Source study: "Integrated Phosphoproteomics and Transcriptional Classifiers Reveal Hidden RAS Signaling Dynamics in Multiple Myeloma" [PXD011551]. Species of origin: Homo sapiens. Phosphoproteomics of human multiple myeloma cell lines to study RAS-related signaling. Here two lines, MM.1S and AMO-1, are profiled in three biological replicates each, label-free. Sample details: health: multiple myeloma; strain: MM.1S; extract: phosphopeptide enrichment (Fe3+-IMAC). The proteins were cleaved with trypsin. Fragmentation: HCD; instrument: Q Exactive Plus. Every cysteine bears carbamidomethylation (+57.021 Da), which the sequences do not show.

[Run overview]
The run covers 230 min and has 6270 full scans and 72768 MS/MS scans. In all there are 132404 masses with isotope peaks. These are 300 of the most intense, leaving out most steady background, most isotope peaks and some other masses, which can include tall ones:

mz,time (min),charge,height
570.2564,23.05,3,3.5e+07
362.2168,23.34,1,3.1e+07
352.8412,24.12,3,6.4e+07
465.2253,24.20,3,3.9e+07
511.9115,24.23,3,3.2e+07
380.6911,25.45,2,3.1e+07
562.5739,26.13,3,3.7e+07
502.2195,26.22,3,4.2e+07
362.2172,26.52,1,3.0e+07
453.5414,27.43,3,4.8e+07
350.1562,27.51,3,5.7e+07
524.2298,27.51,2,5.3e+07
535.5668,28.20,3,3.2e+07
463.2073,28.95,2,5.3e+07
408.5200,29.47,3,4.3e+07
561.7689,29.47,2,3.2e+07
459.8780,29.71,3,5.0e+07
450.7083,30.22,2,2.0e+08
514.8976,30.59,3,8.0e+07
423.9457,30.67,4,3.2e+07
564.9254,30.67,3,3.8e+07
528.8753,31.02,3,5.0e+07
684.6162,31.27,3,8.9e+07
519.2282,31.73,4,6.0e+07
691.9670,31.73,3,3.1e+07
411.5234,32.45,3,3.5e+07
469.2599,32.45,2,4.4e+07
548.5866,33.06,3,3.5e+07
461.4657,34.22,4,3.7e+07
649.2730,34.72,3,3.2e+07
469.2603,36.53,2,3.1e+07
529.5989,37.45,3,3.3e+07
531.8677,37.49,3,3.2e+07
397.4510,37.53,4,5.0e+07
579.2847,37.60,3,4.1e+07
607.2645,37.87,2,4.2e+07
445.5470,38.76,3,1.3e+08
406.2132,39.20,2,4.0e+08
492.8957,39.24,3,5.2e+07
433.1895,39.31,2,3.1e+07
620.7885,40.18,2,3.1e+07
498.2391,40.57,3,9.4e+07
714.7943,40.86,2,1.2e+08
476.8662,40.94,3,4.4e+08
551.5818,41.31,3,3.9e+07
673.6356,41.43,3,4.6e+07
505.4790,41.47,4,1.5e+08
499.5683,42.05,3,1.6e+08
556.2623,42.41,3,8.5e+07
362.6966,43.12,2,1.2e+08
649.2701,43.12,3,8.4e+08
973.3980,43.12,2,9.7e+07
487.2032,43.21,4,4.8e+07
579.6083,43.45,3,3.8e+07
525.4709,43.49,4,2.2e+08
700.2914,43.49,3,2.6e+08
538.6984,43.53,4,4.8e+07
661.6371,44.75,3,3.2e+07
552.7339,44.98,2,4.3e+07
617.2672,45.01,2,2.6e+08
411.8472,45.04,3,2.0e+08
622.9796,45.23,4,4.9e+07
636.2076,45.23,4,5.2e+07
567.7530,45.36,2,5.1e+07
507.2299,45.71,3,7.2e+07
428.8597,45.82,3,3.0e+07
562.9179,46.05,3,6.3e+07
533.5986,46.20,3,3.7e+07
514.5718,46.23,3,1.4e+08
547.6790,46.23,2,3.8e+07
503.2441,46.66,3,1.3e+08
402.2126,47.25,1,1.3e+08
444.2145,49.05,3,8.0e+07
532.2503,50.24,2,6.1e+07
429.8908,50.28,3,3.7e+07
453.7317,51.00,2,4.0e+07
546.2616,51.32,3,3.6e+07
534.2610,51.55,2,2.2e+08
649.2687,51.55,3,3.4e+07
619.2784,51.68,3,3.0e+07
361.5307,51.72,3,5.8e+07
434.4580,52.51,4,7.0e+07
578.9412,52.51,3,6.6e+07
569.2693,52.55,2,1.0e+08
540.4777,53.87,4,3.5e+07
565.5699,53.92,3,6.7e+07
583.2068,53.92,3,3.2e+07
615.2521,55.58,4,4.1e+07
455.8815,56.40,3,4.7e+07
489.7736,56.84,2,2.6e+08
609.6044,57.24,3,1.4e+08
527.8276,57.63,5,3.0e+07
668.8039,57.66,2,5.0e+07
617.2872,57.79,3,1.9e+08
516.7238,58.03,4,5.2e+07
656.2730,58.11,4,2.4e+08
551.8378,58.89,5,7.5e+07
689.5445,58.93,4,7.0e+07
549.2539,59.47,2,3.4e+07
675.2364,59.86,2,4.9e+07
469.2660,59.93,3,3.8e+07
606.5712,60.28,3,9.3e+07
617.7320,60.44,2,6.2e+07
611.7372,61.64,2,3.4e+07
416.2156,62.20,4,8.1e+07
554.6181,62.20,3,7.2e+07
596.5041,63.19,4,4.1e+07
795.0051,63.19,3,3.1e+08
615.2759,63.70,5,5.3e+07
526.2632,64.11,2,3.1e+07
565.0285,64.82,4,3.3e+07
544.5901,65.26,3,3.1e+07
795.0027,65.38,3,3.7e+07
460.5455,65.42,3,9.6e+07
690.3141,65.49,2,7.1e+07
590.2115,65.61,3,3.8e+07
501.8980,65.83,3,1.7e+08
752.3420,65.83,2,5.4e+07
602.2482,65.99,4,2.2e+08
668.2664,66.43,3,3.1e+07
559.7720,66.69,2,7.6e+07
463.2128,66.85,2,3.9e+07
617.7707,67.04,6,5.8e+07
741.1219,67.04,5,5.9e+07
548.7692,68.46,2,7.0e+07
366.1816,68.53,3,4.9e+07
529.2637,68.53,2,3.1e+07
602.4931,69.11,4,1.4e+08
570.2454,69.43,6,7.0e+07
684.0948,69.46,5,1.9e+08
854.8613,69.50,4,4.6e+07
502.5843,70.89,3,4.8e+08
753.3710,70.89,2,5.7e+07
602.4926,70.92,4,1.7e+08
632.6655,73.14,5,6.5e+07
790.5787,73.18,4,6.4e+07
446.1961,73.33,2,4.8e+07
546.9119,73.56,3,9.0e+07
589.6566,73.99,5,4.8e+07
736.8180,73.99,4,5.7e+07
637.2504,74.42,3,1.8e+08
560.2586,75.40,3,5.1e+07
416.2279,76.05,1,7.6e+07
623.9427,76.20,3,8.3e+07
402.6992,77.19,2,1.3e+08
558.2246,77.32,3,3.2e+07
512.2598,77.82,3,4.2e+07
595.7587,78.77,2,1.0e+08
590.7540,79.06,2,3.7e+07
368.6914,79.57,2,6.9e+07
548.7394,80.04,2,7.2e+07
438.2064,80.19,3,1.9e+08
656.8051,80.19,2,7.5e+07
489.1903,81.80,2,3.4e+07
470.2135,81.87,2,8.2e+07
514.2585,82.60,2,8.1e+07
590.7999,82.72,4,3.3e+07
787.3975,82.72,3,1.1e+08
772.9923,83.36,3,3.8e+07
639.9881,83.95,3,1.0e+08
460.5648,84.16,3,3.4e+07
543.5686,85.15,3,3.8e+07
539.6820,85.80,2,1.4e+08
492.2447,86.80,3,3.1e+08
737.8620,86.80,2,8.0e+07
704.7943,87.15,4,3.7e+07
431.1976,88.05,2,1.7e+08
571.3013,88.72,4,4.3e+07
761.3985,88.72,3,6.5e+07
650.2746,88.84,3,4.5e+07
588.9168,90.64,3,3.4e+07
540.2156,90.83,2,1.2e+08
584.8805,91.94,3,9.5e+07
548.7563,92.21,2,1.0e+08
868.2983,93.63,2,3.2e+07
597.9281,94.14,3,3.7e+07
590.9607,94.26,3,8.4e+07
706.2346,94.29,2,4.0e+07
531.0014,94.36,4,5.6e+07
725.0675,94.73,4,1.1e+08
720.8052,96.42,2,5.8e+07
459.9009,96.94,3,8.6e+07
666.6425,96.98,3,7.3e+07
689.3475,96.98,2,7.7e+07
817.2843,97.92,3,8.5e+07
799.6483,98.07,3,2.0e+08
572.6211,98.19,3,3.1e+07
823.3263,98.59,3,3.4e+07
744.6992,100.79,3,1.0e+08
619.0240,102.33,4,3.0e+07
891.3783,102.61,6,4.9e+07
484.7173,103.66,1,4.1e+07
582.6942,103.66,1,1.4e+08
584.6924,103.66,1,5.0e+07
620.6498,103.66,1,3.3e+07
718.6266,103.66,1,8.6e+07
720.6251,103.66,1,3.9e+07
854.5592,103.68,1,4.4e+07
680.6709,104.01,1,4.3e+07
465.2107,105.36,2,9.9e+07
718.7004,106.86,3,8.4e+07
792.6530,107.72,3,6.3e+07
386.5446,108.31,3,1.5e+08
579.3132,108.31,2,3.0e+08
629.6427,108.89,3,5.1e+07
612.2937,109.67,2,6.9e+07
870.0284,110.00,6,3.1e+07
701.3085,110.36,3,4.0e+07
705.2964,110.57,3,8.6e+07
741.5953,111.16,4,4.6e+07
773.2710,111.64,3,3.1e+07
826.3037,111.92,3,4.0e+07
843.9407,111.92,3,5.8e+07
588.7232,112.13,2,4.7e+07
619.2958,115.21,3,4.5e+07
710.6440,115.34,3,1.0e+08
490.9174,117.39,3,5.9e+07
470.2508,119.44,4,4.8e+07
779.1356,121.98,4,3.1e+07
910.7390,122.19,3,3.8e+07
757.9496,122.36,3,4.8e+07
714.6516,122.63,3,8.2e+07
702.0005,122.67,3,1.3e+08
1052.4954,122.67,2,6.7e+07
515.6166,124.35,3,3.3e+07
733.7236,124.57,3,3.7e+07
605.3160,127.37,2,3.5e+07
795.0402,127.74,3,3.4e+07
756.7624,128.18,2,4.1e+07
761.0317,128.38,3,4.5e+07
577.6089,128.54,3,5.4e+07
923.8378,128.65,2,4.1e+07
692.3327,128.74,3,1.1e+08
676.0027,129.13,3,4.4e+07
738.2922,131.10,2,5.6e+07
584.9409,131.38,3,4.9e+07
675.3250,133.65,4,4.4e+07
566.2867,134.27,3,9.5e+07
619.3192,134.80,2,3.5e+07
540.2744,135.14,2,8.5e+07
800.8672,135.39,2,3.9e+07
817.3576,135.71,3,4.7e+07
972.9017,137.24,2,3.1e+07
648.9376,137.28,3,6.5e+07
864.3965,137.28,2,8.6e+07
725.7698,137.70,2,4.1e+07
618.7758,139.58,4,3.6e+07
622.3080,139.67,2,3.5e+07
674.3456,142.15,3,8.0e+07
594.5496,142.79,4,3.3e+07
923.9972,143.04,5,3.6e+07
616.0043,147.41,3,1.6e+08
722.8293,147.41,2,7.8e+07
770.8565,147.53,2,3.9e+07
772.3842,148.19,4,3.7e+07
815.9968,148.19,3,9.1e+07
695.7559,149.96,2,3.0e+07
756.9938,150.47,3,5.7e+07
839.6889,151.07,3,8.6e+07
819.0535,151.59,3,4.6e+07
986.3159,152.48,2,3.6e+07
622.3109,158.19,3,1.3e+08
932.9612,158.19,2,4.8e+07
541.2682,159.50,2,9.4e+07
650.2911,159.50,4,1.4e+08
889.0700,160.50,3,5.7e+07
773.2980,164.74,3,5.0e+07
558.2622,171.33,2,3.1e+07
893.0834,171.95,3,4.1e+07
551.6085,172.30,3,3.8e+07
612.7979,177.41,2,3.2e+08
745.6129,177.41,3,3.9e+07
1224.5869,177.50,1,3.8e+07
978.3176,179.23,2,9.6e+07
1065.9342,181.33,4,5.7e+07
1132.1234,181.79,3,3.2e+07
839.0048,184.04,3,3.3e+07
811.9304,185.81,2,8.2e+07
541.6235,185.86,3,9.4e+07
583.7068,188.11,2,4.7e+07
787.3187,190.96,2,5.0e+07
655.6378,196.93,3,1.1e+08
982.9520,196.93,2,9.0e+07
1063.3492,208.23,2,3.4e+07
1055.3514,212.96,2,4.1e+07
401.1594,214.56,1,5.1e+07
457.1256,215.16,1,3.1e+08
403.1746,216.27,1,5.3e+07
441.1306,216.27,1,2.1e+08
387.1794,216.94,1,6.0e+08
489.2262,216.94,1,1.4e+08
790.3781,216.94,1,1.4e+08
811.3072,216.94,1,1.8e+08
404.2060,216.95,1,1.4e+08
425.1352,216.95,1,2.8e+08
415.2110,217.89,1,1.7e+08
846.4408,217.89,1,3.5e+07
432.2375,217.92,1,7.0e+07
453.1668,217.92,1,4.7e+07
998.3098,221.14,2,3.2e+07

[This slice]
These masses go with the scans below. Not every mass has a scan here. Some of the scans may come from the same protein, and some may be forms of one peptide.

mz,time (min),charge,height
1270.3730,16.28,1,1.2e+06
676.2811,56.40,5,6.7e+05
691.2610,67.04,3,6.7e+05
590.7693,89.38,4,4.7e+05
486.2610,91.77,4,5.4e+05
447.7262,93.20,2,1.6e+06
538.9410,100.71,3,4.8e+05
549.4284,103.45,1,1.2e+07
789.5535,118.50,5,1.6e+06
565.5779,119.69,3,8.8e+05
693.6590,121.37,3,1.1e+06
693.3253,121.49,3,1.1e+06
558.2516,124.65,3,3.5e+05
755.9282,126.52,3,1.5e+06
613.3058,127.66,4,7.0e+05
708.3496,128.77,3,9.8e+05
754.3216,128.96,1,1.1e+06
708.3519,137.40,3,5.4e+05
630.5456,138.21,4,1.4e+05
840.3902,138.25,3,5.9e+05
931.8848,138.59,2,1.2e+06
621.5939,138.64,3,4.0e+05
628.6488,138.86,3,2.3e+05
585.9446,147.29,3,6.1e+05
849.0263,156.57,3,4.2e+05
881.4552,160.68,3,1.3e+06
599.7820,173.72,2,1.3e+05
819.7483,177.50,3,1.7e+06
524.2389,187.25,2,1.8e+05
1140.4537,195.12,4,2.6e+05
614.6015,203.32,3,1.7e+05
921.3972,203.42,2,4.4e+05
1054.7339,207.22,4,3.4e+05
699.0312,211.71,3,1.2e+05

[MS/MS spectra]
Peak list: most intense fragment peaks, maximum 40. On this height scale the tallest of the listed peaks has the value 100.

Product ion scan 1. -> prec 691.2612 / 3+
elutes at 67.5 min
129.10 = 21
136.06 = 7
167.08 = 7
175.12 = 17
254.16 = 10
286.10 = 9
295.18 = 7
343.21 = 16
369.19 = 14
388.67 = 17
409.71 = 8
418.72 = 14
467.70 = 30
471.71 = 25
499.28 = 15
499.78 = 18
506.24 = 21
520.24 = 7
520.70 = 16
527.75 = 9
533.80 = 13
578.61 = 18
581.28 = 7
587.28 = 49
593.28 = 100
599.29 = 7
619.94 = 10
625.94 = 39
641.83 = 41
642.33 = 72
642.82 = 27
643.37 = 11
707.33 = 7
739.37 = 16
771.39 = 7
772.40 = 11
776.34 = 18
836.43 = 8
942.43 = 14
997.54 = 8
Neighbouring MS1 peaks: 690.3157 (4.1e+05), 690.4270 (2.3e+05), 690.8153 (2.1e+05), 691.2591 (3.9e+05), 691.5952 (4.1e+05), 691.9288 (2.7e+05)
Annotation: y1 = 175.12, b2 = 254.16, y3 = 343.21, b3 = 369.19, b8-H3PO4++ = 388.67, y8-H3PO4++ = 418.72, y8++ = 467.70, b4 = 506.24, b10-H3PO4++ = 520.70, b5 = 593.28, y6-H3PO4 = 642.33, b7 = 707.33, y7-H3PO4 = 739.37, b8-H3PO4 = 776.34, y8-H3PO4 = 836.43
Assignment: RPDHSGGS[Phospho]PS[Phospho]PPTS[Phospho]EPAR
Conf.: favoured, 65%
Close rivals: RPDHSGGS[Phospho]PS[Phospho]PPT[Phospho]SEPAR (outside chance, 30%)

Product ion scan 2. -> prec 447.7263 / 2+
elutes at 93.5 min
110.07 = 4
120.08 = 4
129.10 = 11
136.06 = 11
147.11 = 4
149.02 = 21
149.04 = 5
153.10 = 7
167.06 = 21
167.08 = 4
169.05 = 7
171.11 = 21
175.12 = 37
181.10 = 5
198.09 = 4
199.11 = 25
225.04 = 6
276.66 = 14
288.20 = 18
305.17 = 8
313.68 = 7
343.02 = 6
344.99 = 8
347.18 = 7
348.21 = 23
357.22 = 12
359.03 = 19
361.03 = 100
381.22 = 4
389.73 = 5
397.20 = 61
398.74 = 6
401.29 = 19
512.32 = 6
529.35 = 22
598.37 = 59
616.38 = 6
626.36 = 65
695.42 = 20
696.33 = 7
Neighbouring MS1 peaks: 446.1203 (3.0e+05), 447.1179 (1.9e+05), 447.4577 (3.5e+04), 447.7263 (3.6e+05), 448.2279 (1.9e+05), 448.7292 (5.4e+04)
Annotation: a2 = 171.11, y1 = 175.12, b2-H2O = 181.10, b2 = 199.11, y2 = 288.20, y6-H3PO4++ = 348.21, y6++ = 397.20, precursor-H3PO4++ = 398.74, y3 = 401.29, y4-NH3 = 512.32, y4 = 529.35, y5-H3PO4 = 598.37, y6-H3PO4 = 695.42
Assignment: TPS[Phospho]QIIR
Conf.: secure, 98%

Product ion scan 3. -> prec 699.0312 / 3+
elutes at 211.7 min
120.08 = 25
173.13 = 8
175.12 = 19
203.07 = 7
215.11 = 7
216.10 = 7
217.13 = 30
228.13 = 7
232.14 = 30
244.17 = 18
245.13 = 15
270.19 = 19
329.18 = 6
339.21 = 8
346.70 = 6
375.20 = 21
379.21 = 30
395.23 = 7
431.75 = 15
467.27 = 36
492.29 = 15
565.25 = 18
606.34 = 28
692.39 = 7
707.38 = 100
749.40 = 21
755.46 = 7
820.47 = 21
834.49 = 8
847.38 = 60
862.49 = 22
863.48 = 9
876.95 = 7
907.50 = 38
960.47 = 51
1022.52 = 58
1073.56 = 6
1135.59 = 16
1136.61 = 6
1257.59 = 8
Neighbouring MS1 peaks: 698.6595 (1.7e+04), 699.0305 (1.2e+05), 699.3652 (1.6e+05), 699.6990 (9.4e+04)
Annotation: immonium F = 120.08, y1 = 175.12, int(DS) = 203.07, y2-NH3 = 215.11, int(TN) = 216.10, int(NI) = 228.13, y2 = 232.14, b2 = 270.19, int(ITN) = 329.18, b3-H3PO4 = 339.21, b7-H3PO4++ = 346.70, b8-H3PO4++ = 375.20, y3 = 379.21, b9-H3PO4++ = 431.75, b4-H3PO4 = 467.27, y4 = 492.29, b4 = 565.25, y5 = 606.34, b7-H3PO4 = 692.39, y6 = 707.38, b8-H3PO4 = 749.40, y7 = 820.47, b8 = 847.38, b9-H3PO4 = 862.49, y8 = 907.50, b9 = 960.47, y9 = 1022.52, b10 = 1073.56, b12-H2O = 1257.59
Assignment: RLS[Phospho]QPAGGLLDSITNIFGR
Conf.: secure, 99%

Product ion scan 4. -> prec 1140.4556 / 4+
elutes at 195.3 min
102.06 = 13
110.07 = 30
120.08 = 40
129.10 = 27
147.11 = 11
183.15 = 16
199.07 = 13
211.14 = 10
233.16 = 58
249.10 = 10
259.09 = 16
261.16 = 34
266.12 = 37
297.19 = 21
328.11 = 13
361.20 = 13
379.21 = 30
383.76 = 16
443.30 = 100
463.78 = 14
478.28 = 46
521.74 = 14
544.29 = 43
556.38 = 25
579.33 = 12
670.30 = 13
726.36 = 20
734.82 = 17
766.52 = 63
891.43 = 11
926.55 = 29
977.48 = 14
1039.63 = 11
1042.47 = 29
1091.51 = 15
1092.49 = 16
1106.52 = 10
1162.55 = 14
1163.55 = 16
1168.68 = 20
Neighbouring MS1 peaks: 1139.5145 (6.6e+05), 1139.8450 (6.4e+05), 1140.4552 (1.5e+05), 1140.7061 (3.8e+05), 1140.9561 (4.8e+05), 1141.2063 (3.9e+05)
Annotation: immonium E = 102.06, immonium H = 110.07, y1-H2O = 129.10, y1 = 147.11, int(PI-CO) = 183.15, int(PI) = 211.14, b2-NH3 = 249.10, int(EE) = 259.09, b2 = 266.12, int(PAK) = 297.19, b3-H2O = 361.20, b3 = 379.21, y7++ = 383.76, y4 = 443.30, y8++ = 463.78, b4 = 478.28, b9++ = 521.74, y5 = 556.38, b5 = 579.33, b12-H3PO4++ = 670.30, b6 = 726.36, b13-H3PO4++ = 734.82, y7 = 766.52, y8 = 926.55, y17-H3PO4++ = 977.48, y9 = 1039.63, b9 = 1042.47, y19-H3PO4++ = 1106.52, y10 = 1168.68
Assignment: HQIVTM[Oxidation]SNDVS[Phospho]EEES[Phospho]EEEEEDS[Phospho]DEEEVELCPILPAKK
Conf.: probable, 85%
Close rivals: none of these (outside chance, 15%)

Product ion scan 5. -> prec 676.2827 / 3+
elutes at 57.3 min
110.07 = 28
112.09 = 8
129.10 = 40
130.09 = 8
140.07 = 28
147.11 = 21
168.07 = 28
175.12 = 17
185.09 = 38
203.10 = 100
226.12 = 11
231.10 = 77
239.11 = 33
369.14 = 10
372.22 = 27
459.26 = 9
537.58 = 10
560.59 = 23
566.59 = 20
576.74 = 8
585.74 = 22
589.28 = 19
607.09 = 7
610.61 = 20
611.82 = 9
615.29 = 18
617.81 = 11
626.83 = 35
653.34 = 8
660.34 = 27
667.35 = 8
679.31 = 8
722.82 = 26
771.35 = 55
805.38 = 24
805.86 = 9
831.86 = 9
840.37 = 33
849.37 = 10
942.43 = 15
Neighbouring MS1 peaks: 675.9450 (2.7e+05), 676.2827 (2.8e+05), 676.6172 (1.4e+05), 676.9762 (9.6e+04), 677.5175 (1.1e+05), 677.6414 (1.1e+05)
Annotation: no ion series assigned
Assignment: no reliable match

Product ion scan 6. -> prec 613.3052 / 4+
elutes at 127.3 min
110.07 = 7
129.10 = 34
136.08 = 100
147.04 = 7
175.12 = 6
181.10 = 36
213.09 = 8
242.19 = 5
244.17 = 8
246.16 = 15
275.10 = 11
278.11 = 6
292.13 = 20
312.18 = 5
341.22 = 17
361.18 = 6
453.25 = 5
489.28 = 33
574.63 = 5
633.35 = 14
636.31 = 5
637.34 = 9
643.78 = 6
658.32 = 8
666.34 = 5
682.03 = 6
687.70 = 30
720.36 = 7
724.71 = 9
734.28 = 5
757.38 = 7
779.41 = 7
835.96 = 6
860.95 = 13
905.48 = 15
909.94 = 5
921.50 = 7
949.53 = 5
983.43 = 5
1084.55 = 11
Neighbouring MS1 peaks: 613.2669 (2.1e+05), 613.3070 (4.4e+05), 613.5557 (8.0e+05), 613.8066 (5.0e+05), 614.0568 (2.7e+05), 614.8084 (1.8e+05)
Annotation: y1-H2O = 129.10, immonium Y = 136.08, y2 = 244.17, b2-NH3 = 275.10, int(YGG) = 278.11, b2 = 292.13, y3 = 341.22, y9++ = 489.28, int(PPRTAN) = 637.34, y20+++ = 720.36, y16-H3PO4++ = 835.96, y19-H3PO4++ = 949.53
Assignment: YQYGGLNSGRPVT[Phospho]PPRTANPPK
Conf.: favoured, 70%
Close rivals: YQYGGLNS[Phospho]GRPVTPPRTANPPK (outside chance, 20%)

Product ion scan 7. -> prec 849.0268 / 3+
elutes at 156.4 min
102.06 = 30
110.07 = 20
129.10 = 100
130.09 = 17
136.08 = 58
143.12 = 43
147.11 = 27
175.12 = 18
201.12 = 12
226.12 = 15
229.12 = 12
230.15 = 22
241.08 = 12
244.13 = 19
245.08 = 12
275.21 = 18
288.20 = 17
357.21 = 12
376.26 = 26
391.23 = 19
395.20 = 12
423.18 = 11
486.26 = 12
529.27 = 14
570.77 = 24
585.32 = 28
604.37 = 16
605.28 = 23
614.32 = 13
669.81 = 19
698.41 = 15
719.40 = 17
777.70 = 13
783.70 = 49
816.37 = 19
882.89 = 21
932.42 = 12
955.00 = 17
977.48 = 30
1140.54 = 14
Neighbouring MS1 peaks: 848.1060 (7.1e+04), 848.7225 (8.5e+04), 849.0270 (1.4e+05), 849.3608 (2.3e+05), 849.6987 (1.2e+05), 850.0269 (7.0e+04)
Annotation: immonium E = 102.06, y1-H2O = 129.10, y1-NH3 = 130.09, immonium Y = 136.08, y1 = 147.11, int(VT) = 201.12, b2-H2O = 226.12, int(DI) = 229.12, int(TK) = 230.15, b2 = 244.13, int(ED) = 245.08, y2 = 275.21, b3 = 357.21, y3 = 376.26, b4 = 486.26, y9++ = 570.77, b5 = 585.32, y5 = 604.37, y11-H3PO4++ = 669.81, b6 = 698.41, y6 = 719.40, precursor-H3PO4+++ = 816.37, y8 = 977.48, y9 = 1140.54
Assignment: KDIEVLS[Phospho]EDT[Phospho]DYEEDEVTKK
Conf.: secure, 99%

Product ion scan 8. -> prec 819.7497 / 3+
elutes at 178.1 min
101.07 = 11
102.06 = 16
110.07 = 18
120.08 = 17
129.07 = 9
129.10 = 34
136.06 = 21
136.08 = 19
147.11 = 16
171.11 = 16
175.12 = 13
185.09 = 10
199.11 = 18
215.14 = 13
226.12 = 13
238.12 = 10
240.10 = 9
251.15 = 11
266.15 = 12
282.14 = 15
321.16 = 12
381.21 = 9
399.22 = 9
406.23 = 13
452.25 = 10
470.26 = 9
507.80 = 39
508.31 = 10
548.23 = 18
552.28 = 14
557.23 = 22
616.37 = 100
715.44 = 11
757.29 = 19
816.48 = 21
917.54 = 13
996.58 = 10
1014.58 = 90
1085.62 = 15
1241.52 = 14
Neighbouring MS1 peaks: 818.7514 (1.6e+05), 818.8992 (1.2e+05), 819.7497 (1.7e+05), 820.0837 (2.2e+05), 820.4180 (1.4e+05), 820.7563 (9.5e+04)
Annotation: a2 = 101.07, b2 = 129.07, y1-H2O = 129.10, y1 = 147.11, int(PT-CO) = 171.11, int(SP) = 185.09, int(PT) = 199.11, int(TL) = 215.14, b3 = 226.12, int(APP) = 266.15, int(PTTV) = 399.22, y4 = 406.23, int(PGTTL) = 470.26, y10++ = 507.80, b7 = 552.28, y6 = 616.37, y7 = 715.44, y8 = 816.48, y9 = 917.54, y10-H2O = 996.58, y10 = 1014.58, y11 = 1085.62, b14-H2O = 1241.52
Assignment: GAPPAGTSPS[Phospho]PGTTLAPTTVPITSAK
Conf.: uncertain, 50%
Close rivals: GAPPAGTS[Phospho]PSPGTTLAPTTVPITSAK (outside chance, 30%); none of these (outside chance, 20%)

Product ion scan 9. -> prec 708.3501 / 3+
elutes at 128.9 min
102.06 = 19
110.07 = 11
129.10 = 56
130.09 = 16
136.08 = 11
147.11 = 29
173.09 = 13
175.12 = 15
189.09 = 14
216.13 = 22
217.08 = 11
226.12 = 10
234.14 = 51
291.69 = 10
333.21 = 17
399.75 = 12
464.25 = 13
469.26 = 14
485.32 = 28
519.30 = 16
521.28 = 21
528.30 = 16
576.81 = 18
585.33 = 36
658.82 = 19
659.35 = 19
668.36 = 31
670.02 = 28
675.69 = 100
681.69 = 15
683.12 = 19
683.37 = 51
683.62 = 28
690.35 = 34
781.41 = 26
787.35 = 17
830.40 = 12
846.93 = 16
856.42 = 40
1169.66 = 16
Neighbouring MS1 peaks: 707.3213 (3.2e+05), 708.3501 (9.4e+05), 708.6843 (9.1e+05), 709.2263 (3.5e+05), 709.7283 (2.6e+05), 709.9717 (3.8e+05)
Annotation: immonium E = 102.06, y1-H2O = 129.10, y1-NH3 = 130.09, y1 = 147.11, y2-H2O = 216.13, y2 = 234.14, b5++ = 291.69, y3 = 333.21, y4 = 464.25, b8-NH3++ = 469.26, b4 = 485.32, b9-H2O++ = 519.30, b9++ = 528.30, b10-NH3++ = 576.81, b10++ = 585.33, b12-H3PO4++ = 668.36, precursor-H3PO4+++ = 675.69, y6 = 690.35, b14-H3PO4++ = 781.41, b14++ = 830.40, b15-H3PO4++ = 846.93, y8-H3PO4 = 856.42
Assignment: RLSKPPFQTNPS[Phospho]PEMVSK
Conf.: secure, 99%

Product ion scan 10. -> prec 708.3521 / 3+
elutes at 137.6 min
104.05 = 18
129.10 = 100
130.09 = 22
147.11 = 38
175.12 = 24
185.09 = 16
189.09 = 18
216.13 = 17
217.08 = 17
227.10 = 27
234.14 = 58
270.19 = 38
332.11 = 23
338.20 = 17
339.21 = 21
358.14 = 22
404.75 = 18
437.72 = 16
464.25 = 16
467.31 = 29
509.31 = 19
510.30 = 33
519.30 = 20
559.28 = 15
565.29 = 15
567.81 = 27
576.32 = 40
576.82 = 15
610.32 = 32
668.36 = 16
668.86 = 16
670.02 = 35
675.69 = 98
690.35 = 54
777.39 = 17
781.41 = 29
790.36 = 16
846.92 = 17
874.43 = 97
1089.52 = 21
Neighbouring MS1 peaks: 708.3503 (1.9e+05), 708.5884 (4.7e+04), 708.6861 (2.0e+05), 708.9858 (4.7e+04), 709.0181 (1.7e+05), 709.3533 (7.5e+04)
Same precursor as scan 9, but 9 min later. A modification may sit on another residue here, which would move the fragments between the two sites. The peaks in common include scan 9's y1, y2, y4 and y6.
Annotation: immonium M = 104.05, y1-H2O = 129.10, y1-NH3 = 130.09, y1 = 147.11, int(PS) = 185.09, y2-H2O = 216.13, int(PE) = 227.10, y2 = 234.14, b2 = 270.19, b3-H3PO4 = 339.21, int(PEM) = 358.14, b7-H3PO4++ = 404.75, y8++ = 437.72, y4 = 464.25, b4-H3PO4 = 467.31, b9-H3PO4++ = 519.30, b9-H2O++ = 559.28, b4 = 565.29, b10-H3PO4++ = 576.32, b12-H3PO4++ = 668.36, b12-H3PO4++ isotope = 668.86, precursor-H3PO4+++ = 675.69, y6 = 690.35, y7 = 777.39, b14-H3PO4++ = 781.41, y8 = 874.43, y10 = 1089.52
Assignment: RLS[Phospho]KPPFQTNPSPEMVSK
Conf.: secure, 99%

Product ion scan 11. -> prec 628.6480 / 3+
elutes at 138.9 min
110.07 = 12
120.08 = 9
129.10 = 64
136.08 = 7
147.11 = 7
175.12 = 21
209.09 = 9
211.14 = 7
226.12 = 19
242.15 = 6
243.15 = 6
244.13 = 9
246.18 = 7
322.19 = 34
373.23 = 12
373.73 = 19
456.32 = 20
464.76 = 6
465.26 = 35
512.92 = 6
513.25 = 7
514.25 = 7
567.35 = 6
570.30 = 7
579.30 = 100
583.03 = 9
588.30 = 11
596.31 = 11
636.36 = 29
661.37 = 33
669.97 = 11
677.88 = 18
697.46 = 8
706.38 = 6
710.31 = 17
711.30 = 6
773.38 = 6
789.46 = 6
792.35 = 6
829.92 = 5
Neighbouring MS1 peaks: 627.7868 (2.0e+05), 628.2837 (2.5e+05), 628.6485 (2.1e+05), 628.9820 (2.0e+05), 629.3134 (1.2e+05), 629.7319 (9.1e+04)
Annotation: immonium F = 120.08, y1 = 175.12, b2-H2O = 226.12, b2 = 244.13, y12++ = 636.36, y5 = 661.37, y13-H3PO4++ = 677.88, y6 = 789.46
Assignment: DKSTT[Phospho]PGGTGIKPFLER
Conf.: probable, 85%
Close rivals: none of these (outside chance, 15%)

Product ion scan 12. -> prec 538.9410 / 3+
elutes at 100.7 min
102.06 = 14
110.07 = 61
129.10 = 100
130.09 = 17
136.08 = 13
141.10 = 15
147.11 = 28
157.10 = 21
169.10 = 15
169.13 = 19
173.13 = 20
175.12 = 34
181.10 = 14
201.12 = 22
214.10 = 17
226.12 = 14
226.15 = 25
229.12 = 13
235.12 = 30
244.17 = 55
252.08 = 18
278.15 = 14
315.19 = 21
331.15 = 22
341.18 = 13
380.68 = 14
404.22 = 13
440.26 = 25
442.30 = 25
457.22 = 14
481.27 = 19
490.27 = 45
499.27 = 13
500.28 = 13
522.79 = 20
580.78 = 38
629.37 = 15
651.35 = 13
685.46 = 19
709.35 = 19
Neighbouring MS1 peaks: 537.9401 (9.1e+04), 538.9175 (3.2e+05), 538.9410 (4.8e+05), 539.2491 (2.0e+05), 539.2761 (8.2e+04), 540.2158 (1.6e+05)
Annotation: immonium H = 110.07, y1-H2O = 129.10, y1-NH3 = 130.09, y1 = 147.11, y2-H2O = 226.15, b2 = 235.12, y2 = 244.17, int(TVKI) = 442.30, y9-H2O++ = 522.79, y6 = 685.46
Assignment: HPGCTT[Phospho]PVTVKIPK
Conf.: favoured, 80%
Close rivals: HPGCT[Phospho]TPVTVKIPK (outside chance, 10%)

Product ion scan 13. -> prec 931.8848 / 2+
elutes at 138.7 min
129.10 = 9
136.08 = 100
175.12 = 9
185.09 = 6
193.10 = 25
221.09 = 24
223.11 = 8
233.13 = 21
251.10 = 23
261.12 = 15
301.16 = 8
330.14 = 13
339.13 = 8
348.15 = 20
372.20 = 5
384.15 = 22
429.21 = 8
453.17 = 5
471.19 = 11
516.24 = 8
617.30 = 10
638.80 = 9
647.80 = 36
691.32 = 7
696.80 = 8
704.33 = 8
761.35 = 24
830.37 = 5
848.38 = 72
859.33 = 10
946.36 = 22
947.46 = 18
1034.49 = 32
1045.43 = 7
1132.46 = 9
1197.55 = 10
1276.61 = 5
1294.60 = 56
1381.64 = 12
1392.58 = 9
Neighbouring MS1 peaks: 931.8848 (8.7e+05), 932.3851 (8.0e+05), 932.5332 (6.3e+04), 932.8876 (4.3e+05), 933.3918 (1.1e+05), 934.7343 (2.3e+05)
Annotation: immonium Y = 136.08, y1 = 175.12, int(SP) = 185.09, a2 = 193.10, b2 = 221.09, int(YS-CO) = 223.11, int(PY-CO) = 233.13, int(YS) = 251.10, int(PY) = 261.12, y3-H3PO4 = 301.16, int(YSP-H2O) = 330.14, int(YSP) = 348.15, y4-H3PO4 = 372.20, b3 = 384.15, b4-H2O = 453.17, b4 = 471.19, y7-H3PO4 = 617.30, y14-H3PO4++ = 647.80, y15-H3PO4++ = 691.32, y14++ = 696.80, y8-H3PO4 = 704.33, y9-H3PO4 = 761.35, y10-H3PO4 = 848.38, y9 = 859.33, y10 = 946.36, y11-H3PO4 = 947.46, y12-H3PO4 = 1034.49, y11 = 1045.43, y12 = 1132.46, y13-H3PO4 = 1197.55, y14-H3PO4 = 1294.60, y15-H3PO4 = 1381.64, y14 = 1392.58
Assignment: GYYSPYSVSGSGSTAGS[Phospho]R
Conf.: probable, 95%

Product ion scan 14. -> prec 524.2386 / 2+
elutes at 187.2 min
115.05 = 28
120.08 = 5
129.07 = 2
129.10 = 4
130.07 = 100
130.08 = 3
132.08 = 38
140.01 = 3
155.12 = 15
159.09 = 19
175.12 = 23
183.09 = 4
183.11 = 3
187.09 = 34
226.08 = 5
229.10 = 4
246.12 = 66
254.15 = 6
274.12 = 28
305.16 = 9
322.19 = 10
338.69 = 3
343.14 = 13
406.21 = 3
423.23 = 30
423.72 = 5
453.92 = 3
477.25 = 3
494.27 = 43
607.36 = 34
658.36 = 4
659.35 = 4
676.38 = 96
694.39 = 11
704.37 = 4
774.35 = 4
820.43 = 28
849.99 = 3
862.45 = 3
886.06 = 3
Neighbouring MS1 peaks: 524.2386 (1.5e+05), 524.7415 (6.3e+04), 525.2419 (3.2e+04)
Annotation: immonium F = 120.08, immonium W = 159.09, y1 = 175.12, a2 = 246.12, b2 = 274.12, y2-NH3 = 305.16, y2 = 322.19, y6-H3PO4++ = 338.69, b3-H3PO4 = 343.14, y3-NH3 = 406.21, y4 = 494.27, y5 = 607.36, y6-H3PO4 = 676.38, y6 = 774.35, y7-H3PO4 = 862.45
Assignment: SWS[Phospho]LATFR
Conf.: secure, 99%

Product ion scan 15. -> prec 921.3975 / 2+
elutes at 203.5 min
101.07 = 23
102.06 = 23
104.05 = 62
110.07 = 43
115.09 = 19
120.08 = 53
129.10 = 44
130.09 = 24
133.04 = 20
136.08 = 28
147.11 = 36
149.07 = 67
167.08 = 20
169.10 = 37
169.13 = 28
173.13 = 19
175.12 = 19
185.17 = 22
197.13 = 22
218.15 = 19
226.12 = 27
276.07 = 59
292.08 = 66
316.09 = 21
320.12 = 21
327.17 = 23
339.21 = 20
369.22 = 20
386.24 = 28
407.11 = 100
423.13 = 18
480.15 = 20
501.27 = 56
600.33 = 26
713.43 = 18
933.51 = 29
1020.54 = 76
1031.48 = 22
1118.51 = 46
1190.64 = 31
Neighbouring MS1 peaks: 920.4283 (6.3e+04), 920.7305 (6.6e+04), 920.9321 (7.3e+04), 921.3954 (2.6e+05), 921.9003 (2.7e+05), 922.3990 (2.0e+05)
Annotation: immonium M = 104.05, immonium F = 120.08, y1-H2O = 129.10, y1-NH3 = 130.09, immonium C(cam) = 133.04, immonium Y = 136.08, y1 = 147.11, y2 = 218.15, int(CD) = 276.07, b2 = 292.08, int(DFG) = 320.12, y4-H3PO4 = 386.24, b3 = 407.11, int(CDF) = 423.13, int(CDFG) = 480.15, y5-H3PO4 = 501.27, y6-H3PO4 = 600.33, y7-H3PO4 = 713.43, y9-H3PO4 = 933.51, y10-H3PO4 = 1020.54, y9 = 1031.48, y10 = 1118.51, y12-H3PO4 = 1190.64
Assignment: MCDFGISGYLVDS[Phospho]VAK
Conf.: secure, 99%

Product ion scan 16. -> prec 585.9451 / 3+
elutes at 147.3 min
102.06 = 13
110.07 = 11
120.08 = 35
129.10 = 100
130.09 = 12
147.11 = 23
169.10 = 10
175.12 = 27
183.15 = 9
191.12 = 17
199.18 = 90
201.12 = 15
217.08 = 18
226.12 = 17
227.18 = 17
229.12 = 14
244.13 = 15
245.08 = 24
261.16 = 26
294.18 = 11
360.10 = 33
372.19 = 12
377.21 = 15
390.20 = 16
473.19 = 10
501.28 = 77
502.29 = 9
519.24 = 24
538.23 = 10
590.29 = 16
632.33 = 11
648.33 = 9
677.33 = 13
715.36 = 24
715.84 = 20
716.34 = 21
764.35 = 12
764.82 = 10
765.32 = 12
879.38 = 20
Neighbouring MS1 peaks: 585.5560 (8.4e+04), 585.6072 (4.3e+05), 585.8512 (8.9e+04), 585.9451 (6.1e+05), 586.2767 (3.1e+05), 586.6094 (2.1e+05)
Annotation: immonium E = 102.06, y1-H2O = 129.10, y1-NH3 = 130.09, y1 = 147.11, a2 = 199.18, b2 = 227.18, y2-NH3 = 244.13, y2 = 261.16, int(DED) = 360.10, y3-H2O = 372.19, y3 = 390.20, int(LDED) = 473.19, y4 = 519.24, int(LDKT[Phospho]) = 538.23, y5 = 632.33, y6-H3PO4 = 715.36, y12-H3PO4++ = 715.84, y12-H3PO4++ isotope = 716.34, y12++ = 764.82, y12++ isotope = 765.32
Assignment: LLDEDLDKT[Phospho]LEENK picked at isotope +1
Conf.: secure, 99%

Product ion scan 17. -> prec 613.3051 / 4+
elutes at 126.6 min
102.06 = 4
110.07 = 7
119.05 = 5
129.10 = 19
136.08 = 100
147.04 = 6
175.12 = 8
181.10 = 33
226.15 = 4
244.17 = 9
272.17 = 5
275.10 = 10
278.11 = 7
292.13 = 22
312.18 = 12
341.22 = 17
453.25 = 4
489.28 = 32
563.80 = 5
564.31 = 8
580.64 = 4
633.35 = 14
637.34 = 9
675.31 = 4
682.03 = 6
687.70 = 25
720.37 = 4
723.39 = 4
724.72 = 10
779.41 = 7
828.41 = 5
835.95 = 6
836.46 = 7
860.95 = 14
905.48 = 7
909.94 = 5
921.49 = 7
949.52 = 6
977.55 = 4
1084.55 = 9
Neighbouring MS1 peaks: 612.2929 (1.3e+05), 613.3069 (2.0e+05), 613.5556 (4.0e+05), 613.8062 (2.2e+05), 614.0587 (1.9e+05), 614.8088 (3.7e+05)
Annotation: y1-H2O = 129.10, immonium Y = 136.08, y2-H2O = 226.15, y2 = 244.17, b2-NH3 = 275.10, int(YGG) = 278.11, b2 = 292.13, y3 = 341.22, y9++ = 489.28, int(PPRTAN) = 637.34, y20+++ = 720.37, y16-H3PO4++ = 835.95, y16-H3PO4++ isotope = 836.46, y19-H3PO4++ = 949.52, y9 = 977.55
Assignment: YQYGGLNSGRPVT[Phospho]PPRTANPPK
Conf.: favoured, 65%
Close rivals: YQYGGLNS[Phospho]GRPVTPPRTANPPK (outside chance, 25%)

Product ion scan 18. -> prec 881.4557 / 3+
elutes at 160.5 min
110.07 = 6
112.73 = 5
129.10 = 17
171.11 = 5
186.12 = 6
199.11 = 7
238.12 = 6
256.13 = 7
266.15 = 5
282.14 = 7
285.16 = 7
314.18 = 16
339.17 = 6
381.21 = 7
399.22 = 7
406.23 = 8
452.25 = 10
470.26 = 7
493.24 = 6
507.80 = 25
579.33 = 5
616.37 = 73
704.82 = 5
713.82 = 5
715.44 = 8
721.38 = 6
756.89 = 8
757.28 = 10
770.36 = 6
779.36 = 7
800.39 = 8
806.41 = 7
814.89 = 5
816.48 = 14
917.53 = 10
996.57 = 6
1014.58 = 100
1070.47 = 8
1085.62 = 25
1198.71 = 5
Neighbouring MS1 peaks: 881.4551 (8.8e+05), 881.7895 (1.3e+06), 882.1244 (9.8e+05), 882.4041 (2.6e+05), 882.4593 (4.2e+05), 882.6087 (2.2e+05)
Annotation: y1-H2O = 129.10, int(PT-CO) = 171.11, b2 = 186.12, int(PT) = 199.11, int(PGT-H2O) = 238.12, int(PGT) = 256.13, int(APP) = 266.15, int(PSP) = 282.14, b4 = 314.18, int(PSPG) = 339.17, int(PTTV) = 399.22, y4 = 406.23, int(PGTTL) = 470.26, y10++ = 507.80, b7 = 579.33, y6 = 616.37, b16-H2O++ = 713.82, y7 = 715.44, b17-H2O++ = 770.36, b17++ = 779.36, b18++ = 814.89, y8 = 816.48, y9 = 917.53, y10-H2O = 996.57, y10 = 1014.58, b12-H2O = 1070.47, y11 = 1085.62, y12 = 1198.71
Assignment: GKGAPPAGTS[Phospho]PSPGTTLAPTTVPITSAK
Conf.: uncertain, 60%
Close rivals: GKGAPPAGTSPS[Phospho]PGTTLAPTTVPITSAK (outside chance, 15%); GKGAPPAGT[Phospho]SPSPGTTLAPTTVPITSAK (outside chance, 10%)

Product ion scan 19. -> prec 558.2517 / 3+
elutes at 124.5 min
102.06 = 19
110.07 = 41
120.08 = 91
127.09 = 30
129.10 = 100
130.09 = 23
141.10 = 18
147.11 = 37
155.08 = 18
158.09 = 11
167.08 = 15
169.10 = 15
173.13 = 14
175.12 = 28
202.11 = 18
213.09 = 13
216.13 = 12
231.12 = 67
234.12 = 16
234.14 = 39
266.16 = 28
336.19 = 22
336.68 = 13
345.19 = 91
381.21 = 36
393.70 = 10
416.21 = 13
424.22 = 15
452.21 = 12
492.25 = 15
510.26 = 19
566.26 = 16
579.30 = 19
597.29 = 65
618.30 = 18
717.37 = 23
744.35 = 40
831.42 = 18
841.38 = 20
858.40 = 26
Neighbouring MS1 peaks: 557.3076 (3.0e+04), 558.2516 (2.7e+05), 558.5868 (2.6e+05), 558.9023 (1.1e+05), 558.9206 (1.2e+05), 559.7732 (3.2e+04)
Annotation: immonium E = 102.06, immonium H = 110.07, immonium F = 120.08, y1-H2O = 129.10, y1-NH3 = 130.09, y1 = 147.11, int(PD) = 213.09, y2-H2O = 216.13, y2 = 234.14, b2 = 266.16, y3 = 381.21, b8-H3PO4++ = 416.21, y4-H2O = 492.25, y4 = 510.26, y5 = 597.29, b6-H3PO4 = 618.30, b7-H3PO4 = 717.37, y6 = 744.35, b8-H3PO4 = 831.42, y7-NH3 = 841.38, y7 = 858.40
Assignment: KHPDAS[Phospho]VNFSEFSK
Conf.: secure, 99%

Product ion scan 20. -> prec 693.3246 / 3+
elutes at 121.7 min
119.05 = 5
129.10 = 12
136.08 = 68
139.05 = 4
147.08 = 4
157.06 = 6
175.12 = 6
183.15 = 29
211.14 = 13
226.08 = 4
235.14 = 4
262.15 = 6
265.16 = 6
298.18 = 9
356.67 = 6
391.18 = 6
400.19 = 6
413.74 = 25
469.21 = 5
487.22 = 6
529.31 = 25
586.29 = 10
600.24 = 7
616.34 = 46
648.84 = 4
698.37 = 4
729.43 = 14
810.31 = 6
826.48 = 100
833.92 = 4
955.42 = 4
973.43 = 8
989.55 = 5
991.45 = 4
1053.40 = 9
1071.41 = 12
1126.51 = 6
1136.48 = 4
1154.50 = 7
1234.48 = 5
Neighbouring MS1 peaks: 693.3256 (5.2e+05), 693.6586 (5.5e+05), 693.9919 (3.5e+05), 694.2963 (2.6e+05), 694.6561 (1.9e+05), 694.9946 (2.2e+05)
Annotation: immonium Y = 136.08, y1 = 175.12, int(PI-CO) = 183.15, int(PI) = 211.14, y2 = 262.15, y5++ = 265.16, int(PIS) = 298.18, y8++ = 413.74, b5-H3PO4 = 487.22, y5 = 529.31, b6-H3PO4 = 586.29, y6 = 616.34, y7 = 729.43, b8-H2O = 810.31, y8 = 826.48, y9 = 989.55, b11-H3PO4 = 991.45, b11-H2O = 1071.41, b12-H3PO4 = 1154.50, b12-H2O = 1234.48
Assignment: SRSS[Phospho]SVGSSSSYPISPAVSR
Conf.: outside chance, 25%
Close rivals: SRS[Phospho]SSVGSSSSYPISPAVSR (outside chance, 25%); S[Phospho]RSSSVGSSSSYPISPAVSR (outside chance, 20%); SRSSS[Phospho]VGSSSSYPISPAVSR (outside chance, 20%)

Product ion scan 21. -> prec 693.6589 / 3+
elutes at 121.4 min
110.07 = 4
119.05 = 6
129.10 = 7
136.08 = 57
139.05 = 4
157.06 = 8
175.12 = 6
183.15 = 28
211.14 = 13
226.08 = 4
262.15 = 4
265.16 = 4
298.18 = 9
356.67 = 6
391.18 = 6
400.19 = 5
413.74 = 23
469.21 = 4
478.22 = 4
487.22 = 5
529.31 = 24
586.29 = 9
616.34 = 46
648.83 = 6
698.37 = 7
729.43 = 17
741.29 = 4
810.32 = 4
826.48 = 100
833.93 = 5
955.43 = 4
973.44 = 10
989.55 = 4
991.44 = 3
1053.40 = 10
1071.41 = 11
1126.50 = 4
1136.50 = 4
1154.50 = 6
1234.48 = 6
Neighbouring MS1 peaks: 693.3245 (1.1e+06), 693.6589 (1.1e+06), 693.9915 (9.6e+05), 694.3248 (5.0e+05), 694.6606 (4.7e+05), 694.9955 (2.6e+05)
Annotation: immonium Y = 136.08, y1 = 175.12, int(PI-CO) = 183.15, int(PI) = 211.14, y2 = 262.15, y5++ = 265.16, int(PIS) = 298.18, y8++ = 413.74, b5-H3PO4 = 487.22, y5 = 529.31, b6-H3PO4 = 586.29, y6 = 616.34, y7 = 729.43, b7 = 741.29, b8-H2O = 810.32, y8 = 826.48, y9 = 989.55, b11-H3PO4 = 991.44, b11-H2O = 1071.41, b12-H3PO4 = 1154.50, b12-H2O = 1234.48
Assignment: SRSS[Phospho]SVGSSSSYPISPAVSR picked at isotope +1
Conf.: outside chance, 30%
Close rivals: SRS[Phospho]SSVGSSSSYPISPAVSR picked at isotope +1 (outside chance, 25%); SRSSS[Phospho]VGSSSSYPISPAVSR picked at isotope +1 (outside chance, 25%); S[Phospho]RSSSVGSSSSYPISPAVSR picked at isotope +1 (outside chance, 20%)

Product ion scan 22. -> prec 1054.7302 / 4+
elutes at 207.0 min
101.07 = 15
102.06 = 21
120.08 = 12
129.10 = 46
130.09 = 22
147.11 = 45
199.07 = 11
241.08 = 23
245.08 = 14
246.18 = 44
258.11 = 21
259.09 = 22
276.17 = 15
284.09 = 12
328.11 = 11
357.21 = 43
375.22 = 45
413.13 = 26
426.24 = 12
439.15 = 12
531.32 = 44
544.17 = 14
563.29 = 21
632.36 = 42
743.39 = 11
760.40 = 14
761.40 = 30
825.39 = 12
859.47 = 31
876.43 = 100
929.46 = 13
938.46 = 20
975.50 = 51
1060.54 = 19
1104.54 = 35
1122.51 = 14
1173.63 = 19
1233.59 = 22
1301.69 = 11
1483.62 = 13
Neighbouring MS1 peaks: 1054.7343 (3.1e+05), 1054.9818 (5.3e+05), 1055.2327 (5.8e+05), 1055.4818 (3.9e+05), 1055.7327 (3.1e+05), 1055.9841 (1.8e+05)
Annotation: immonium Q = 101.07, immonium E = 102.06, immonium F = 120.08, y1-H2O = 129.10, y1-NH3 = 130.09, y1 = 147.11, int(EE-H2O) = 241.08, int(DE) = 245.08, y2 = 246.18, int(QE) = 258.11, int(EE) = 259.09, b2 = 276.17, y3-H2O = 357.21, y3 = 375.22, int(PTVQ) = 426.24, y5 = 531.32, y6 = 632.36, y7-H2O = 743.39, b7 = 760.40, y7 = 761.40, b8 = 859.47, y8 = 876.43, y9 = 975.50, b10 = 1060.54, y10 = 1104.54, y20-H3PO4++ = 1122.51, b11 = 1173.63, y11 = 1233.59, b12 = 1301.69
Assignment: FKVQGEAVSNIQENTQTPTVQEES[Phospho]EEEEVDETGVEVK
Conf.: uncertain, 45%
Close rivals: FKVQGEAVSNIQENTQTPT[Phospho]VQEESEEEEVDETGVEVK (outside chance, 20%); FKVQGEAVSNIQENTQT[Phospho]PTVQEESEEEEVDETGVEVK (outside chance, 15%); none of these (outside chance, 20%)

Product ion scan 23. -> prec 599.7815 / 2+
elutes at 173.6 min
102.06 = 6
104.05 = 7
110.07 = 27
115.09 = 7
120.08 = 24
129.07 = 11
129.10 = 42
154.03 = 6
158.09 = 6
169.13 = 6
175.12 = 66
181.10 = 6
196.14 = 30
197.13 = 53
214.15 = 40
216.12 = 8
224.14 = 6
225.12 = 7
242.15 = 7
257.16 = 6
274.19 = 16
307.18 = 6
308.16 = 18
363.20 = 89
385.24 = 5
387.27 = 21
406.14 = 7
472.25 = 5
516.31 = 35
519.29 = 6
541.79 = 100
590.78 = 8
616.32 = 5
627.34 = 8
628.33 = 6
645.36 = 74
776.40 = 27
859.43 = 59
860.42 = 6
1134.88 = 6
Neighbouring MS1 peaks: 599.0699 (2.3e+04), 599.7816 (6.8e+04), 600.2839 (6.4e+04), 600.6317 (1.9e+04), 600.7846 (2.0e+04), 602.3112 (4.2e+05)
Annotation: immonium E = 102.06, immonium M = 104.05, y1-NH3 = 158.09, y1 = 175.12, a2 = 214.15, b2-H2O = 224.14, b2-NH3 = 225.12, b2 = 242.15, y2-NH3 = 257.16, y2 = 274.19, y3 = 387.27, b3-NH3 = 406.14, y4 = 516.31, precursor-H2O++ = 590.78, y5-H2O = 627.34, y5-NH3 = 628.33, y5 = 645.36, y6 = 776.40, y7-H3PO4 = 859.43
Assignment: QIT[Phospho]MEELVR
Conf.: secure, 99%

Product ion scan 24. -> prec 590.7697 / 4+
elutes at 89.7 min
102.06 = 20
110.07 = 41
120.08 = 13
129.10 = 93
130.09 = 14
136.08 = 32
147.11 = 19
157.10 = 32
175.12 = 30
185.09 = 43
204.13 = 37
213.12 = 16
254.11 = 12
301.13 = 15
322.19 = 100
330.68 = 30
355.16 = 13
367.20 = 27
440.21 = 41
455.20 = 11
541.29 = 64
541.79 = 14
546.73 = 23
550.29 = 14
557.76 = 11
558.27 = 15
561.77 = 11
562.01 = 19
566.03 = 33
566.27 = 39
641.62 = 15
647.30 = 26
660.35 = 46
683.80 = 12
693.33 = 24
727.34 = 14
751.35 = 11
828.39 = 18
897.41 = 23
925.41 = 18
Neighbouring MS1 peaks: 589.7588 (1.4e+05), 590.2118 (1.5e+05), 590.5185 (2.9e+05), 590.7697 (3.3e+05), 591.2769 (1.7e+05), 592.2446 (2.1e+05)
Annotation: immonium E = 102.06, immonium H = 110.07, immonium F = 120.08, immonium Y = 136.08, y1 = 175.12, y2 = 322.19, precursor-H3PO4++++ = 566.03, precursor-H3PO4++++ isotope = 566.27, b14+++ = 641.62, b10++ = 683.80, y5 = 693.33
Assignment: RRS[Phospho]DEFRPQNYHQQDFR picked at isotope +1
Conf.: uncertain, 50%
Close rivals: RRSDEFRPQNY[Phospho]HQQDFR picked at isotope +1 (outside chance, 15%); none of these (outside chance, 35%)

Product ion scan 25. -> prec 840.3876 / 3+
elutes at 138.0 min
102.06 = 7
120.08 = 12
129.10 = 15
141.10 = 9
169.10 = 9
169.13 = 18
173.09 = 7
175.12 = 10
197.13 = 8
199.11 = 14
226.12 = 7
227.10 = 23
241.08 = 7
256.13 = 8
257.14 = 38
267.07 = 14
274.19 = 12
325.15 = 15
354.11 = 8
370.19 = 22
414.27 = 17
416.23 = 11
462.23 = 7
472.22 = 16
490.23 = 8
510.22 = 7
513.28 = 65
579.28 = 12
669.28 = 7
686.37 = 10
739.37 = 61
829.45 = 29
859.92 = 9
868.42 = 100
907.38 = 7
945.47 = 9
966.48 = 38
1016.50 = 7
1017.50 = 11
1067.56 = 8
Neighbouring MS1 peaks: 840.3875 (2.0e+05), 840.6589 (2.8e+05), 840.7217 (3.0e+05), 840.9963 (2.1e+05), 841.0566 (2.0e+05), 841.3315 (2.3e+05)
Annotation: immonium E = 102.06, immonium F = 120.08, b2-H3PO4 = 169.10, y1 = 175.12, b3-H3PO4 = 256.13, b2 = 267.07, y2 = 274.19, b3 = 354.11, b5-H3PO4 = 490.23, int(PQDNVD) = 669.28, y8 = 829.45, y16++ = 868.42, y18++ = 966.48, y10 = 1067.56
Assignment: S[Phospho]VSSFPVPQDNVDTHPGSGKEVR
Conf.: probable, 85%
Close rivals: none of these (outside chance, 15%)

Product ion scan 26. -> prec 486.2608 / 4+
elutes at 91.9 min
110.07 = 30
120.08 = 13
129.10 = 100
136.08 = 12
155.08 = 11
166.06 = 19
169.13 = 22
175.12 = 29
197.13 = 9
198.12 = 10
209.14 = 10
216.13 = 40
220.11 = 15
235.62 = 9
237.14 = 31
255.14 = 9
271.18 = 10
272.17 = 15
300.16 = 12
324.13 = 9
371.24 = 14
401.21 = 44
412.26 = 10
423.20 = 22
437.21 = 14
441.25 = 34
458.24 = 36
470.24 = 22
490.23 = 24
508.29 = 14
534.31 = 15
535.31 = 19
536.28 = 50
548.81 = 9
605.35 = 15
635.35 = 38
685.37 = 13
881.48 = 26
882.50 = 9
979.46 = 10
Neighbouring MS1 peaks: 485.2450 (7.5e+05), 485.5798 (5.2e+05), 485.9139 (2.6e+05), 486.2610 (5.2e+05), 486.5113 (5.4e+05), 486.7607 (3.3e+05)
Annotation: immonium H = 110.07, int(PV-CO) = 169.13, y1 = 175.12, int(PV) = 197.13, int(SK-H2O) = 198.12, a2 = 209.14, int(SK) = 216.13, y4-H3PO4++ = 235.62, b2 = 237.14, int(ADL) = 300.16, int(HAD) = 324.13, y3 = 401.21, int(SKPV) = 412.26, b4 = 423.20, y8-H3PO4++ = 441.25, y4-H3PO4 = 470.24, y8++ = 490.23, a5 = 508.29, b5 = 536.28, y10-H3PO4++ = 548.81, y11-H3PO4++ = 605.35, b6 = 635.35, y6-H3PO4 = 685.37, y8-H3PO4 = 881.48, y8 = 979.46
Assignment: VHADLVISKPVSKS[Phospho]PER
Conf.: secure, 98%

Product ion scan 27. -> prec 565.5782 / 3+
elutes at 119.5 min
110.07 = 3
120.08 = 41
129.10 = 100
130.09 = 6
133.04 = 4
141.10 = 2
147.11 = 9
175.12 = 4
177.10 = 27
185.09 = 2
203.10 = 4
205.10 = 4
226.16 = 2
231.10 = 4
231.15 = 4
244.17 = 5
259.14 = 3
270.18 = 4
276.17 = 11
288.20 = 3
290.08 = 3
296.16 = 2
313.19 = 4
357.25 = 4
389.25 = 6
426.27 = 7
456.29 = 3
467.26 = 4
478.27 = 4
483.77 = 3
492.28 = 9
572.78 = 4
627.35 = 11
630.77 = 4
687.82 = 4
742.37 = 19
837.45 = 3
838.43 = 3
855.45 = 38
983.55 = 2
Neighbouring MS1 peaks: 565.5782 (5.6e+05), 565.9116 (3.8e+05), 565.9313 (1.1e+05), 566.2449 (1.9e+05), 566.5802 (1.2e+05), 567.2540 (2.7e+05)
Annotation: immonium F = 120.08, y1-H2O = 129.10, y1-NH3 = 130.09, immonium C(cam) = 133.04, y1 = 147.11, a2 = 177.10, b2 = 205.10, y3 = 357.25, y4-H3PO4 = 426.27, y10++ = 630.77
Assignment: GFTECEMTKSS[Phospho]PLK
Conf.: favoured, 80%
Close rivals: GFTECEMTKS[Phospho]SPLK (outside chance, 5%); none of these (outside chance, 15%)

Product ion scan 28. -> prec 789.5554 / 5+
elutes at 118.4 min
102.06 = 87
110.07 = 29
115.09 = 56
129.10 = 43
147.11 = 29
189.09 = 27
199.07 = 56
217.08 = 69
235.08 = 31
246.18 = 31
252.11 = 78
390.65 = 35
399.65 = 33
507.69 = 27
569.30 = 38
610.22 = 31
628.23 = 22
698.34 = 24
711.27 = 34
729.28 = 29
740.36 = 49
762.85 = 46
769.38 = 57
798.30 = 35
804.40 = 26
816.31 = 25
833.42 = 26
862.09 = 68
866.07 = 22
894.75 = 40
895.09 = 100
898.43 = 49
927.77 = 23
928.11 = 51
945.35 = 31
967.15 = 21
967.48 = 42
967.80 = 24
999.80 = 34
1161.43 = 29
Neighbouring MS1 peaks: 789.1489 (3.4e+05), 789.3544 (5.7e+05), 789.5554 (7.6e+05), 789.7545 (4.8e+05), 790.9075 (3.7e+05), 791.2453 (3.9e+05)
Annotation: immonium E = 102.06, immonium H = 110.07, y1-H2O = 129.10, y1 = 147.11, int(ST) = 189.09, int(SE-H2O) = 199.07, int(SE) = 217.08, b2-NH3 = 235.08, y2 = 246.18, b2 = 252.11, b8-H2O++ = 399.65, b10-H2O++ = 507.69, y5 = 569.30, b6-H2O = 610.22, b6 = 628.23, y6 = 698.34, b7-H2O = 711.27, b7 = 729.28, y14++ = 762.85, y7 = 769.38, b8-H2O = 798.30, b8 = 816.31, y24+++ = 894.75, y24+++ isotope = 895.09, y8 = 898.43, y25+++ = 927.77, y25+++ isotope = 928.11, b9 = 945.35, y27+++ = 999.80, b11 = 1161.43
Assignment: NHSDSSTSESEVSSVS[Phospho]PLKNKHPDEDAVEAEGHEVK picked at isotope +2
Conf.: uncertain, 55%
Close rivals: NHSDSSTSESEVSS[Phospho]VSPLKNKHPDEDAVEAEGHEVK picked at isotope +2 (outside chance, 15%); NHSDSSTSESEVS[Phospho]SVSPLKNKHPDEDAVEAEGHEVK picked at isotope +2 (outside chance, 15%); none of these (outside chance, 15%)

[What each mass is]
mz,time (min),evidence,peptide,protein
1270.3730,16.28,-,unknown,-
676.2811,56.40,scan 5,unknown,-
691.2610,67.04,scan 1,RPDHSGGS[Phospho]PS[Phospho]PPTS[Phospho]EPAR (site uncertain),SNIP1
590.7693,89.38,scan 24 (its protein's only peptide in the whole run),RRS[Phospho]DEFRPQNYHQQDFR picked at isotope +1 (uncertain),"CHD2, if the peptide is right (rests on one peptide)"
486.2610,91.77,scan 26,VHADLVISKPVSKS[Phospho]PER,ARID4B
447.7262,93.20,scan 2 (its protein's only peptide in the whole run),TPS[Phospho]QIIR,OTUD4 (rests on one peptide)
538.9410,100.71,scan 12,HPGCTT[Phospho]PVTVKIPK (site uncertain),KIF20B
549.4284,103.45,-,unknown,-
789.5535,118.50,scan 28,NHSDSSTSESEVSSVS[Phospho]PLKNKHPDEDAVEAEGHEVK picked at isotope +2 (site uncertain),PPP4R2
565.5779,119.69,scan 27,GFTECEMTKSS[Phospho]PLK (site uncertain),ANLN
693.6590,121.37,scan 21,SRSS[Phospho]SVGSSSSYPISPAVSR picked at isotope +1 (site uncertain),PLEC
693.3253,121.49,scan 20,SRSS[Phospho]SVGSSSSYPISPAVSR (site uncertain),PLEC
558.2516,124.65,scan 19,KHPDAS[Phospho]VNFSEFSK,HMGB1
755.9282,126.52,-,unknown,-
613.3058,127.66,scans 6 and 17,YQYGGLNSGRPVT[Phospho]PPRTANPPK (site uncertain),PPP1CB
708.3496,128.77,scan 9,RLSKPPFQTNPS[Phospho]PEMVSK,ARID4B
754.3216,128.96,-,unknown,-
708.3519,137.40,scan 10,RLS[Phospho]KPPFQTNPSPEMVSK,ARID4B
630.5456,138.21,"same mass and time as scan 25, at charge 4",S[Phospho]VSSFPVPQDNVDTHPGSGKEVR,ATG16L1
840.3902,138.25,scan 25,S[Phospho]VSSFPVPQDNVDTHPGSGKEVR,ATG16L1
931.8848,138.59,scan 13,GYYSPYSVSGSGSTAGS[Phospho]R,PLEC
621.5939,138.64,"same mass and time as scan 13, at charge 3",GYYSPYSVSGSGSTAGS[Phospho]R,PLEC
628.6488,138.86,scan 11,DKSTT[Phospho]PGGTGIKPFLER,ANLN
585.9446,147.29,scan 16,LLDEDLDKT[Phospho]LEENK picked at isotope +1,KIF20B
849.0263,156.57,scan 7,KDIEVLS[Phospho]EDT[Phospho]DYEEDEVTKK,ARID4B
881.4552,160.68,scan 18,GKGAPPAGTS[Phospho]PSPGTTLAPTTVPITSAK (site uncertain),CRYBB1
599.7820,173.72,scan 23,QIT[Phospho]MEELVR,PLEC
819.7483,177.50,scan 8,GAPPAGTSPS[Phospho]PGTTLAPTTVPITSAK (site uncertain),CRYBB1
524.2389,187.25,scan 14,SWS[Phospho]LATFR,PLEC
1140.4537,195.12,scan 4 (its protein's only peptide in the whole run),HQIVTM[Oxidation]SNDVS[Phospho]EEES[Phospho]EEEEEDS[Phospho]DEEEVELCPILPAKK,NPM3 (rests on one peptide)
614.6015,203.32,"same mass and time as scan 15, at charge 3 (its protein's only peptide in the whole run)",MCDFGISGYLVDS[Phospho]VAK,MAP2K6 (or a close relative) (rests on one peptide)
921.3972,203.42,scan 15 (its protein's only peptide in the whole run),MCDFGISGYLVDS[Phospho]VAK,MAP2K6 (or a close relative) (rests on one peptide)
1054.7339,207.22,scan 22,FKVQGEAVSNIQENTQTPTVQEES[Phospho]EEEEVDETGVEVK (site uncertain),NACA
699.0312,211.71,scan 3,RLS[Phospho]QPAGGLLDSITNIFGR,ATG16L1

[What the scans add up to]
- Scans 3 and 25: 2 peptides of Autophagy-related protein 16-1 (ATG16L1, Q676U5). These scans cover residues 267-285 and 287-309 of its 607 residues.
- Scans 7, 9, 10 and 26: 3 peptides of AT-rich interactive domain-containing protein 4B (ARID4B, Q4LE39). These scans cover residues 664-681, 765-781 and 784-803 of its 1312 residues.
- Scans 8 and 18: 2 peptides of Beta-crystallin B1 (CRYBB1, P53674). These scans cover residues 23-50 of its 252 residues.
- Scans 11 and 27: 2 peptides of Anillin (ANLN, Q9NQW6). These scans cover residues 360-376 and 508-521 of its 1124 residues.
- Scans 12 and 16: 2 peptides of Kinesin-like protein KIF20B (KIF20B, Q96Q89). These scans cover residues 552-565 and 1639-1652 of its 1820 residues.
- Scans 13, 14, 20, 21 and 23: 4 peptides of Plectin (PLEC, Q15149). These scans cover residues 1045-1052, 4028-4036, 4382-4401 and 4610-4627 of its 4684 residues.